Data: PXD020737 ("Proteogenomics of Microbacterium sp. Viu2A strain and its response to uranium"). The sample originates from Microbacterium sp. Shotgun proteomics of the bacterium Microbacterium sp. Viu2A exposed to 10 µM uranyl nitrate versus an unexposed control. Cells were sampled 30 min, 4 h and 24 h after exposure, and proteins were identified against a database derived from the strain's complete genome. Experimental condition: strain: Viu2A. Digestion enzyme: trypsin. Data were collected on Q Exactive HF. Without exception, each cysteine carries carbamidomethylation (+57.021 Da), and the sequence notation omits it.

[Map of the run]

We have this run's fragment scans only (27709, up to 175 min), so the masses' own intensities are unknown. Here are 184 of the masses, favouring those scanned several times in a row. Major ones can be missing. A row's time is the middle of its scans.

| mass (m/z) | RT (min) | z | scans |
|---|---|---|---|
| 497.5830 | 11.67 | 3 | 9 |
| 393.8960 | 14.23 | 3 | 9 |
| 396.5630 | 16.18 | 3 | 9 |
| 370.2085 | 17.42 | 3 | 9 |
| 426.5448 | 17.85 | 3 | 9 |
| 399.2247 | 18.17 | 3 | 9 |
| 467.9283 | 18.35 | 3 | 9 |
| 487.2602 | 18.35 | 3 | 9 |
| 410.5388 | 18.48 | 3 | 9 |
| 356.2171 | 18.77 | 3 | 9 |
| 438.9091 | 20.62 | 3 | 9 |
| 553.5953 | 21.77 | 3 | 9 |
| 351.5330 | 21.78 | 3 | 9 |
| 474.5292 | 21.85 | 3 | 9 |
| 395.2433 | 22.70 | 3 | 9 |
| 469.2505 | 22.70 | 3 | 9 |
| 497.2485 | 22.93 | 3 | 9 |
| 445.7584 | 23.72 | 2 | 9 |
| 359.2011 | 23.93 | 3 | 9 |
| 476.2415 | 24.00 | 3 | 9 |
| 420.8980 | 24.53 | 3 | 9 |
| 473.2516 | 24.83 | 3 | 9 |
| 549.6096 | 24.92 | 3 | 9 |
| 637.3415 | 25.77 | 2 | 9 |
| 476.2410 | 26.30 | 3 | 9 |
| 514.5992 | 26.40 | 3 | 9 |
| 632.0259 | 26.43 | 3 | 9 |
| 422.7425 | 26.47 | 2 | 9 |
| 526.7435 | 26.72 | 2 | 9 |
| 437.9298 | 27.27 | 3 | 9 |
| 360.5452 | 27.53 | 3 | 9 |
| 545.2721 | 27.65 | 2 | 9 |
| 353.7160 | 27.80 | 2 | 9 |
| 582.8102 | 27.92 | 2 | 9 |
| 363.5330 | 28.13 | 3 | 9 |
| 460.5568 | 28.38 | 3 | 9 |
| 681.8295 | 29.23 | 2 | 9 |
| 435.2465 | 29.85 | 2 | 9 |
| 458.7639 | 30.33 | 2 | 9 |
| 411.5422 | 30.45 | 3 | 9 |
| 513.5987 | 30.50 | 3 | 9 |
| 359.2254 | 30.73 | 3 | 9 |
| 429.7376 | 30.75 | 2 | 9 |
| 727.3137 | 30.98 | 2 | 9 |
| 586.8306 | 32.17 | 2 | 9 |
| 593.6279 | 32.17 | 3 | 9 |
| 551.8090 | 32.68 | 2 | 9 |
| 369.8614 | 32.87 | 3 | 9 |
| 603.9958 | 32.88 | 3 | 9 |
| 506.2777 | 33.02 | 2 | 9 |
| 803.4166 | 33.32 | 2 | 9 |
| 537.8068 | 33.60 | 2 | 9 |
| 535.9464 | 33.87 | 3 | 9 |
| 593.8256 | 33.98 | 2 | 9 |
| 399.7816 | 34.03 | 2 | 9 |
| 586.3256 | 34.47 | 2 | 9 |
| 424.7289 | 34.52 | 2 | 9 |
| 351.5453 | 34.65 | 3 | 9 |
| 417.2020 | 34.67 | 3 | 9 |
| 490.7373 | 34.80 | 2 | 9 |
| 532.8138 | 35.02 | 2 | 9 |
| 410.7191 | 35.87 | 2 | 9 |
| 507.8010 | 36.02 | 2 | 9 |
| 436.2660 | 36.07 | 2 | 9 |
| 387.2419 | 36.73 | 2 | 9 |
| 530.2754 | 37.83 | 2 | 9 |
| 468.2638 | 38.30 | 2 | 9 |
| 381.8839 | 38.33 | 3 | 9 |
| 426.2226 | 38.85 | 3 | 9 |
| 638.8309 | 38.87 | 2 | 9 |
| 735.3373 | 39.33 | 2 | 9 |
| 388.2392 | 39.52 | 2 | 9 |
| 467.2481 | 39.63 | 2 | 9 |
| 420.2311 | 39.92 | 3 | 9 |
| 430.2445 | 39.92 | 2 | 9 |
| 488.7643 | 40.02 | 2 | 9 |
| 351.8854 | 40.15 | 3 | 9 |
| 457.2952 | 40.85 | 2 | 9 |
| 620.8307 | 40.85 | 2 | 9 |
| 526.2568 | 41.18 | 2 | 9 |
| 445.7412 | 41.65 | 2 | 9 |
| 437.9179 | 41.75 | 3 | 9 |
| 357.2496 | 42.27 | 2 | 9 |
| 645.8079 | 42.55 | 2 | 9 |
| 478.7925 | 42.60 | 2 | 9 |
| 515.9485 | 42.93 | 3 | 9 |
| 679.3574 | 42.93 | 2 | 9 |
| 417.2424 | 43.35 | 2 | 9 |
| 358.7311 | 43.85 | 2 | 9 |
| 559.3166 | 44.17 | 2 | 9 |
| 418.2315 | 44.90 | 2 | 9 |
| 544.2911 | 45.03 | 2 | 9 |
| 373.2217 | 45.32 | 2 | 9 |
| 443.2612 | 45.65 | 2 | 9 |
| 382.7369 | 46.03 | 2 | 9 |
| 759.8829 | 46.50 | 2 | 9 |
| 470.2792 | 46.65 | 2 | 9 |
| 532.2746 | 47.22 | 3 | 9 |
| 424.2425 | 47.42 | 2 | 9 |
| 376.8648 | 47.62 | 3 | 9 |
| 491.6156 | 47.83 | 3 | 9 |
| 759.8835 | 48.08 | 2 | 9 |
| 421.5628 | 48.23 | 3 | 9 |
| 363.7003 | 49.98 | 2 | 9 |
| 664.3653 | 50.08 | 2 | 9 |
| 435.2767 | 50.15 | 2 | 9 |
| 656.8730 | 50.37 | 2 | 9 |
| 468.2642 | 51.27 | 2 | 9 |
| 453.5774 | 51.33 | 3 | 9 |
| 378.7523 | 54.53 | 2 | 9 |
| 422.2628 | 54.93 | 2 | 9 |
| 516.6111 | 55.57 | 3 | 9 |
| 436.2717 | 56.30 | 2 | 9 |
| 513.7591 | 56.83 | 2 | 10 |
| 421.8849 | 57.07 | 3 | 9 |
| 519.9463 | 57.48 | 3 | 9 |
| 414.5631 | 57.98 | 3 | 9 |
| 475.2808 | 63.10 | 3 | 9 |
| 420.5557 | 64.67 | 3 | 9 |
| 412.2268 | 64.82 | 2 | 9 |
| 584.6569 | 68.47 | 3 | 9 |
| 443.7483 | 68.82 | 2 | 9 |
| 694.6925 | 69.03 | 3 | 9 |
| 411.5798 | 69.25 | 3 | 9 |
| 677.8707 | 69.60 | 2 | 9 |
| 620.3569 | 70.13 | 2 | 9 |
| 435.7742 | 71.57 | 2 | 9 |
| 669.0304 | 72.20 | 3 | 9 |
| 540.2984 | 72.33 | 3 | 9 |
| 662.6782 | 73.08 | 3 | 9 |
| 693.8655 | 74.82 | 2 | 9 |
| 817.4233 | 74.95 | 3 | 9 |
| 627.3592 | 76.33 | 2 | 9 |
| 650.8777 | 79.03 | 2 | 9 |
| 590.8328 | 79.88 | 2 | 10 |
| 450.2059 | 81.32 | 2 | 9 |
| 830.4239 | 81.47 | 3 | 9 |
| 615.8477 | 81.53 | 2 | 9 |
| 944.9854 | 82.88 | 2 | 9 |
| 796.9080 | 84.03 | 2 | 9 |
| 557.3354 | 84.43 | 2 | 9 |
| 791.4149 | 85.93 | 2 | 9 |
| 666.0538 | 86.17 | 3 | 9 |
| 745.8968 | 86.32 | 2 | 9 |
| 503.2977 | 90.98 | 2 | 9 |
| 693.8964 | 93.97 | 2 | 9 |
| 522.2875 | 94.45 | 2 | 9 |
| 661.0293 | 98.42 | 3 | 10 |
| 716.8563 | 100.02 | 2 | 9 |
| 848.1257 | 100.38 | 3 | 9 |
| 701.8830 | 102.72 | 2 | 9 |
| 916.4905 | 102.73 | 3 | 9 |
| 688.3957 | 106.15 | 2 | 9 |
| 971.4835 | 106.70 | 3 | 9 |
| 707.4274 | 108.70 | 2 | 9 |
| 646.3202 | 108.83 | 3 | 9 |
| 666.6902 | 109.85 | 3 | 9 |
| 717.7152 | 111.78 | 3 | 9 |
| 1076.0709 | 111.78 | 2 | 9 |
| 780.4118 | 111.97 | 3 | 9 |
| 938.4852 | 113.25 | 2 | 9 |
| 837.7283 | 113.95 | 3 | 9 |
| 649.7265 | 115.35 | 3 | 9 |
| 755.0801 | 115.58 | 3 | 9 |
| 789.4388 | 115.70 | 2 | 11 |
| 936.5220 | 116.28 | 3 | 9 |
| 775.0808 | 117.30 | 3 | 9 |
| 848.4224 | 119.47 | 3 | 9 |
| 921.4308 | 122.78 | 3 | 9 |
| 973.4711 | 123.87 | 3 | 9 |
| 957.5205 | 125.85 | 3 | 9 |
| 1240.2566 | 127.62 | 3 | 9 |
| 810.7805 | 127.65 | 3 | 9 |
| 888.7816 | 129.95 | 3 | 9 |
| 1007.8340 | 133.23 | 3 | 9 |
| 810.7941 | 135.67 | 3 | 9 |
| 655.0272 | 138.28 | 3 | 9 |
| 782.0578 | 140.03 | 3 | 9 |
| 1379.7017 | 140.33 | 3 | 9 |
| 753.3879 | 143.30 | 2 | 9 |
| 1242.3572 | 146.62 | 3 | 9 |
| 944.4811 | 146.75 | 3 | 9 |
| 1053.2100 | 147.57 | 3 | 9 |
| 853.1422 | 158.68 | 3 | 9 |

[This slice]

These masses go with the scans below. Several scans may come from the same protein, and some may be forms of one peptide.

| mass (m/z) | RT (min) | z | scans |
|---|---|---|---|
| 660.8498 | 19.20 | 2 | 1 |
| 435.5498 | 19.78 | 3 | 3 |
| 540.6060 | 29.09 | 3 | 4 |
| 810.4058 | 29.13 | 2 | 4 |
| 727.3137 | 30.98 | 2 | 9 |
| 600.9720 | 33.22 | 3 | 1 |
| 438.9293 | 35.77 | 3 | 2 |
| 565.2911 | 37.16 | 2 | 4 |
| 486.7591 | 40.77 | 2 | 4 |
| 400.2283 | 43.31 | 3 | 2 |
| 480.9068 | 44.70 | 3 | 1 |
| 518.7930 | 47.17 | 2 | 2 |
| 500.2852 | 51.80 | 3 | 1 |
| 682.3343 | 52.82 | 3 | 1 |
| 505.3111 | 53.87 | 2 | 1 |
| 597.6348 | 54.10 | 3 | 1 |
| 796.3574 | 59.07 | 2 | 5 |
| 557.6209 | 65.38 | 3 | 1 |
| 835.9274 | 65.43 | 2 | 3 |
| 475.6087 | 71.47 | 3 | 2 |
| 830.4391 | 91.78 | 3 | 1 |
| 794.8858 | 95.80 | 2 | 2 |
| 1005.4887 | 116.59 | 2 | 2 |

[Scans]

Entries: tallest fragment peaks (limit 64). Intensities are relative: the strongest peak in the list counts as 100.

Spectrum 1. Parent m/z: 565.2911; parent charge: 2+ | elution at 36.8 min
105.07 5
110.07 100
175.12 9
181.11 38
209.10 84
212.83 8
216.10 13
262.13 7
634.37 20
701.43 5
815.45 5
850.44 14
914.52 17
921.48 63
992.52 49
Peaks accounted for:
110.07,imm(H)
175.12,y1
181.11,a2
209.10,b2
262.13,b3-H2O
634.37,y5
850.44,y7
921.48,y8
992.52,y9
Shortlist: {"HAATDQFALR": 0.99}

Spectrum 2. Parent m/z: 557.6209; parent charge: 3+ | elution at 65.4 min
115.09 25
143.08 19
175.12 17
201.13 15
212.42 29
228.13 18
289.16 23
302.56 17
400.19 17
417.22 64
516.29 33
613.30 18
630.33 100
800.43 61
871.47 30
Peaks accounted for:
115.09,a2
143.08,b2
175.12,y1
228.13,internal LN
289.16,y3
400.19,y4-NH3
417.22,y4
516.29,y5
630.33,y6
800.43,y8
871.47,y9
Shortlist: {"AASEDAALAAGLNVQGGR": 0.90}

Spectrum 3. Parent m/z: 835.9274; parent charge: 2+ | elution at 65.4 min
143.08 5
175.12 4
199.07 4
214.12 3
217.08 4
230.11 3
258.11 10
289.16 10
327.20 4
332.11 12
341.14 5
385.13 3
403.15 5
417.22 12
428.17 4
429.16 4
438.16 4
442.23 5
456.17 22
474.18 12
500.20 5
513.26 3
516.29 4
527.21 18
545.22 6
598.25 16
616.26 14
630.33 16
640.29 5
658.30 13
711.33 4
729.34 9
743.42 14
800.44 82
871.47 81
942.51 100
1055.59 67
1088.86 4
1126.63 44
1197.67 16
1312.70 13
The same neutral mass as scan 2, in a different charge state and at about the same time. Recurring here: scan 2's b2, y1, y3, y4, y5, y6, y8 and y9.
Peaks accounted for:
143.08,b2
175.12,y1
199.07,internal SE-H2O
214.12,internal NV
217.08,internal SE
230.11,b3
258.11,internal DAA
289.16,y3
327.20,internal LNV
332.11,internal SED
341.14,b4-H2O
403.15,internal ASED
417.22,y4
456.17,b5-H2O
474.18,b5
516.29,y5
527.21,b6-H2O
545.22,b6
598.25,b7-H2O
616.26,b7
630.33,y6
711.33,b8-H2O
729.34,b8
743.42,y7
800.44,y8
871.47,y9
942.51,y10
1055.59,y11
1126.63,y12
1197.67,y13
1312.70,y14
Shortlist: {"AASEDAALAAGLNVQGGR": 0.99}

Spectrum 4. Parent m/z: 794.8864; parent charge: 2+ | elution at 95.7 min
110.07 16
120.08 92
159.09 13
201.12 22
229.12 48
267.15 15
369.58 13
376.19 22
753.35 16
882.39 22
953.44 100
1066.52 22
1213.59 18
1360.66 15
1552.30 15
Peaks accounted for:
120.08,imm(F)
201.12,a2
229.12,b2
376.19,b3
753.35,y6
882.39,y7
953.44,y8
1066.52,y9
1213.59,y10
1360.66,y11
Shortlist: {"EVFFLAEEYSAQR": 0.99}

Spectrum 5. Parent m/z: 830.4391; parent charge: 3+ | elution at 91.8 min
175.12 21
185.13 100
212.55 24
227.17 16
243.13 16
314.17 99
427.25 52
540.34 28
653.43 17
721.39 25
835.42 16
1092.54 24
Peaks accounted for:
175.12,y1
185.13,b2
227.17,internal LL
243.13,internal LE
314.17,b3
427.25,b4
540.34,b5
653.43,b6
721.39,y7
835.42,y8
Shortlist: {"ALELLLILHEDHEQNASTSTVR": 0.90}

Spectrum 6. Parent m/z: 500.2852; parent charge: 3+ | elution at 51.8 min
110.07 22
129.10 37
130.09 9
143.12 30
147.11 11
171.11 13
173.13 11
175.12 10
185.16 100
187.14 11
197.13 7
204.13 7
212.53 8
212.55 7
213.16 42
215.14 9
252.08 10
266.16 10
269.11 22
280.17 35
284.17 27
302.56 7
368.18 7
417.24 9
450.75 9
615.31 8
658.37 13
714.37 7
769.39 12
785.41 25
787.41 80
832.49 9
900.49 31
Peaks accounted for:
110.07,imm(H)
129.10,y1-H2O
130.09,y1-NH3
147.11,y1
204.13,y2
269.11,b2
368.18,b3
417.24,y5
832.49,y9
Shortlist: {"MHVLSVSSLKGGVGK": 0.90}

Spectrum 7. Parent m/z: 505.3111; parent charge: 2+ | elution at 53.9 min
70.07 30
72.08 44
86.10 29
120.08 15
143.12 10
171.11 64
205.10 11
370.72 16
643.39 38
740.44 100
Peaks accounted for:
70.07,imm(P)
72.08,imm(V)
86.10,imm(L/I)
143.12,a2
171.11,b2
370.72,y8^2
643.39,y7
740.44,y8
Shortlist: {"VAVPGGIVAAR": 0.90}

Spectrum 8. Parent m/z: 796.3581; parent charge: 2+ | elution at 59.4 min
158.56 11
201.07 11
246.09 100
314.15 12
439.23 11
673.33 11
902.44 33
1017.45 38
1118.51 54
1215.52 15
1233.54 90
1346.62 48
Peaks accounted for:
246.09,b2
439.23,y3
673.33,y5
902.44,y7
1017.45,y8
1118.51,y9
1215.52,y10-H2O
1233.54,y10
1346.62,y11
Shortlist: {"MNIDTDTQYAYTR": 0.99}

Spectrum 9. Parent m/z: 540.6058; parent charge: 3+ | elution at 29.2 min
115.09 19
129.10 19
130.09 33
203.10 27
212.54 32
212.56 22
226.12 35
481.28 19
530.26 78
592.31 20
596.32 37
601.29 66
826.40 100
Peaks accounted for:
203.10,b2
226.12,internal QP
530.26,y4
592.31,internal PPPTAQ
601.29,y5
826.40,y7
Shortlist: {"TTPPPTAQPQAPEER": 0.90}

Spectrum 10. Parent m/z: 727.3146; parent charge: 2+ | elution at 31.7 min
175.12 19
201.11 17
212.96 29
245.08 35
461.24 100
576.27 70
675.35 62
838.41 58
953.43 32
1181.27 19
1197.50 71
Peaks accounted for:
175.12,y1
245.08,internal DE
461.24,y5
576.27,y6
675.35,y7
838.41,y8
953.43,y9
1197.50,y11
Shortlist: {"QQDEDYVDGSAAR": 0.99}

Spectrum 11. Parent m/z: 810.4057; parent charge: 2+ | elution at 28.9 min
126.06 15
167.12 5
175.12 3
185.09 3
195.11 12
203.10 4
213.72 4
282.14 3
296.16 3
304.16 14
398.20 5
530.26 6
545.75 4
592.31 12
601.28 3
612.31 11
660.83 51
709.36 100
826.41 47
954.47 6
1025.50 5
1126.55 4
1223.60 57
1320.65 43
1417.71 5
Same neutral mass as scan 9, at another charge and at about the same time. Shared peaks include that scan's b2, y4 and y7.
Peaks accounted for:
167.12,internal PP-CO
175.12,y1
185.09,b2-H2O
195.11,internal PP
203.10,b2
282.14,b3-H2O
296.16,internal TPP
304.16,y2
398.20,internal PTAQ
530.26,y4
592.31,internal PPPTAQ
612.31,y11^2
660.83,y12^2
709.36,y13^2
826.41,y7
954.47,y8
1025.50,y9
1126.55,y10
1223.60,y11
1320.65,y12
1417.71,y13
Shortlist: {"TTPPPTAQPQAPEER": 0.99}

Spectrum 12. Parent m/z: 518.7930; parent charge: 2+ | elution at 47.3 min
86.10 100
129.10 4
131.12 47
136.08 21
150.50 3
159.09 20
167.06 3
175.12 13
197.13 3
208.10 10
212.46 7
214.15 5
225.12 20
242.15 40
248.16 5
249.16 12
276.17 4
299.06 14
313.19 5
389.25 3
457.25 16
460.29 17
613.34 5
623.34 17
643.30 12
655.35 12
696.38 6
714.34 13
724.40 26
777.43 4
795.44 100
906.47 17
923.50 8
Peaks accounted for:
86.10,imm(L/I)
136.08,imm(Y)
175.12,y1
214.15,a2
225.12,b2-NH3
242.15,b2
276.17,y2
313.19,b3
389.25,y3
460.29,y4
724.40,y6
777.43,y7-H2O
795.44,y7
906.47,y8-NH3
923.50,y8
Shortlist: {"LQATYALTR": 0.99}
Likely interfering peptide: LREEDAWPTPAGGR/3 at m/z 518.93, with y5 457.25, b5 643.30, y7 655.35, b6 714.34

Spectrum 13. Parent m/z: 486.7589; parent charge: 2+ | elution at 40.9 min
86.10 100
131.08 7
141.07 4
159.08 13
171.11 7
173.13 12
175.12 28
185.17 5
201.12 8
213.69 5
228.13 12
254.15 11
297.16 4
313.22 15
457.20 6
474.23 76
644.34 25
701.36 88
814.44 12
Peaks accounted for:
86.10,imm(L/I)
131.08,a2
141.07,b2-H2O
159.08,b2
175.12,y1
254.15,b3-H2O
701.36,y6
814.44,y7
Shortlist: {"SALEVNPSR": 0.70}

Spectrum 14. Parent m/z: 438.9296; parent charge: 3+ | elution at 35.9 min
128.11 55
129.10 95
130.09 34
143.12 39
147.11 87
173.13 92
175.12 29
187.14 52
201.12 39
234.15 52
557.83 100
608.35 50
Peaks accounted for:
129.10,y1-H2O
130.09,y1-NH3
147.11,y1
173.13,a2
201.12,b2
234.15,y2
557.83,y10^2
608.35,y11^2
Shortlist: {"VTLTRPVLNSSK": 0.45, "VTLTRPVINSSK": 0.45}

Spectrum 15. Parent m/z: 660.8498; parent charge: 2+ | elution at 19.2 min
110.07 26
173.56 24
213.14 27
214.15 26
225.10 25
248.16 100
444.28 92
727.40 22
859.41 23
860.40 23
Peaks accounted for:
110.07,imm(H)
214.15,a2
225.10,internal HS
248.16,y2
444.28,y4
727.40,y7
859.41,b9-H2O
860.40,b9-NH3
Shortlist: {"QIHSGAAPDPVTK": 0.90}

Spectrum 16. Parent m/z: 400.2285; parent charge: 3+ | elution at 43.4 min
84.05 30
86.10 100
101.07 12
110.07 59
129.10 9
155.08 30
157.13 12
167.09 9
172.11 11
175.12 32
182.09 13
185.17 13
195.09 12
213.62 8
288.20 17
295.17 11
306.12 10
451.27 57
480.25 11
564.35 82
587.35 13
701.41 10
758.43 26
Peaks accounted for:
84.05,imm(Q-NH3)
86.10,imm(L/I)
101.07,a1
110.07,imm(H)
167.09,internal GH-CO
172.11,a2
175.12,y1
182.09,b2-H2O
195.09,internal GH
288.20,y2
451.27,y3
480.25,b5-H2O
564.35,y4
701.41,y5
758.43,y6
Shortlist: {"QALQGHLYIR": 0.99}

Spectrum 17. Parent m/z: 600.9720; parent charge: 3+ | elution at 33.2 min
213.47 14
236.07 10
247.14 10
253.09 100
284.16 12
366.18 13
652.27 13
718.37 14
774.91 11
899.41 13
Peaks accounted for:
253.09,b2
366.18,b3
718.37,y12^2
774.91,y13^2
Shortlist: {"DHIEGNYKVEGDLRR": 0.60}

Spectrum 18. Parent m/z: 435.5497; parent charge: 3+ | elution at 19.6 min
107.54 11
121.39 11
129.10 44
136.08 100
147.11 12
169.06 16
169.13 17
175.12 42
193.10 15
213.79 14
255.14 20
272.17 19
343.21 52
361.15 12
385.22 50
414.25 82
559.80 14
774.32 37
Peaks accounted for:
175.12,y1
255.14,y2-NH3
272.17,y2
343.21,y3
385.22,y7^2
Shortlist: {"MGLM(+15.99)STPDLAPR": 0.50, "M(+15.99)GLMSTPDLAPR": 0.30}

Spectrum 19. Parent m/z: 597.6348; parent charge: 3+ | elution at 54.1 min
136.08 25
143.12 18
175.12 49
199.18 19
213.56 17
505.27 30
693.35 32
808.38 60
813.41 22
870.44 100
Peaks accounted for:
175.12,y1
505.27,y5
693.35,y7
808.38,y8
813.41,b7
870.44,b8
Shortlist: {"EVRADLEGLDSTTASAR": 0.90}

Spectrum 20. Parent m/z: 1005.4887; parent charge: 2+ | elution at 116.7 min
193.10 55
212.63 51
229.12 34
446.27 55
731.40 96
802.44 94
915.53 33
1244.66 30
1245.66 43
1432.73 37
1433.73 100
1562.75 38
Peaks accounted for:
229.12,b2
446.27,y4
731.40,y7
802.44,y8
915.53,y9
1244.66,y12
1245.66,y12 iso1
1432.73,y14
Shortlist: {"DLGYESTEEALAAVDATVR": 0.90}

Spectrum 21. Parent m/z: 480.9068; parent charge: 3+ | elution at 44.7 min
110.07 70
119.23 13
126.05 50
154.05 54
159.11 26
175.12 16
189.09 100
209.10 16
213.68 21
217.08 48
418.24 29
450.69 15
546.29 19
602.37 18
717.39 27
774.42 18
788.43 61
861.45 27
Peaks accounted for:
110.07,imm(H)
175.12,y1
189.09,a2
209.10,internal AH
217.08,b2
418.24,y4
602.37,y6
717.39,y7
788.43,y8
Shortlist: {"SELDAHADALTAAR": 0.90}

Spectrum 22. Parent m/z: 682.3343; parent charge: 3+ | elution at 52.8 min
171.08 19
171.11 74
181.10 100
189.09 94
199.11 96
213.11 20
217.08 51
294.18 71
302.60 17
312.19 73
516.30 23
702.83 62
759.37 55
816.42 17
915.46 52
Peaks accounted for:
189.09,a2
217.08,b2
294.18,internal PTI-H2O
312.19,internal PTI
516.30,y4
702.83,y14^2
759.37,y15^2
Shortlist: {"SEPTIIGASSAAVDDDGRQR": 0.60}

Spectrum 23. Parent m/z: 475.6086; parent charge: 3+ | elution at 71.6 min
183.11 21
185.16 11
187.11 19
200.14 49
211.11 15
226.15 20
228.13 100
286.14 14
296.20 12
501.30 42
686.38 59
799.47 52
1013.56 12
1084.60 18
Peaks accounted for:
200.14,a2
211.11,b2-NH3
226.15,internal PK
228.13,b2
286.14,internal ADV
501.30,y4
686.38,y6
799.47,y7
1013.56,y9
1084.60,y10
Shortlist: {"LNIADVLANPKEK": 0.99}

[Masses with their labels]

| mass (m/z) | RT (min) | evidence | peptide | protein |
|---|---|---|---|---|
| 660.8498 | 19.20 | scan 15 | QIHSGAAPDPVTK | Bifunctional o-acetylhomoserine/o-acetylserine sulfhydrylase (A0AAJ5SJU6) |
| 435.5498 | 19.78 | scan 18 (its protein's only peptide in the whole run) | MGLM(+15.99)STPDLAPR (uncertain) | Uncharacterized protein (A0A4Y3QLT1), if the peptide is right (rests on one peptide) |
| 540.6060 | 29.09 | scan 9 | TTPPPTAQPQAPEER | SseB protein N-terminal domain-containing protein (A0A4Y4B6M8) |
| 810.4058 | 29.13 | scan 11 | TTPPPTAQPQAPEER | SseB protein N-terminal domain-containing protein (A0A4Y4B6M8) |
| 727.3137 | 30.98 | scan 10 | QQDEDYVDGSAAR | ilvC |
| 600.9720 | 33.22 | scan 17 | DHIEGNYKVEGDLRR (uncertain) | rpsM, if the peptide is right |
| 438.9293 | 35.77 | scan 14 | VTLTRPVLNSSK (I or L uncertain) | pgl |
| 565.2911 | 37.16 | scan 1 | HAATDQFALR | Isopeptide-forming domain-containing fimbrial protein (A0ACD4B607) |
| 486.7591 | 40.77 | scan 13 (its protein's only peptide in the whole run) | SALEVNPSR (uncertain) | WXG100 family type VII secretion target (A0ACD4B783), if the peptide is right (rests on one peptide) |
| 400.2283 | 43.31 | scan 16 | QALQGHLYIR | SseB protein N-terminal domain-containing protein (A0A4Y4B6M8) |
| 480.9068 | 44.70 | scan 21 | SELDAHADALTAAR | recN |
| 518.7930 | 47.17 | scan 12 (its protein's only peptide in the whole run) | LQATYALTR | Nucleoside phosphorylase (A0AAD3X2L2) (rests on one peptide) |
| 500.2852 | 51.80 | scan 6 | MHVLSVSSLKGGVGK | ParA family protein (A0ACD4BA50) |
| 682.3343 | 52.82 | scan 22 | SEPTIIGASSAAVDDDGRQR (uncertain) | miaB, if the peptide is right |
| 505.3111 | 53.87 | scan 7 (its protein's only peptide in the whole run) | VAVPGGIVAAR | Class I SAM-dependent methyltransferase (A0AAJ6ARH3) (rests on one peptide) |
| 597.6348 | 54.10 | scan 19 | EVRADLEGLDSTTASAR | ileS |
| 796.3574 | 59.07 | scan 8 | MNIDTDTQYAYTR | fbaA |
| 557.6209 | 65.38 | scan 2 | AASEDAALAAGLNVQGGR | ald |
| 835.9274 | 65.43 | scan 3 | AASEDAALAAGLNVQGGR | ald |
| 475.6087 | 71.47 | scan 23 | LNIADVLANPKEK | ParA family protein (A0ACD4BA50) |
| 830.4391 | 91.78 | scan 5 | ALELLLILHEDHEQNASTSTVR | gltA |
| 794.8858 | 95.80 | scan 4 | EVFFLAEEYSAQR | 1,4-dihydroxy-2-naphthoyl-CoA synthase (A0ACD4B834) |
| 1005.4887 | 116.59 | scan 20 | DLGYESTEEALAAVDATVR | ileS |

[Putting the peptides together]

- Scans 6 and 23: 2 peptides of ParA family protein (NMQ05_07075, A0ACD4BA50, Microbacterium maritypicum). These scans cover residues 1-15 and 56-68 of its 270 residues.
- Scans 9, 11 and 16: 2 peptides of SseB protein N-terminal domain-containing protein (MLI01_24100, A0A4Y4B6M8, Microbacterium maritypicum). These scans cover residues 92-106 and 153-162 of its 385 residues.
- Scans 19 and 20: 2 peptides of Isoleucine--tRNA ligase (ileS, A0ACD4BAE7, Microbacterium maritypicum). These scans cover residues 308-326 and 756-772 of its 1129 residues.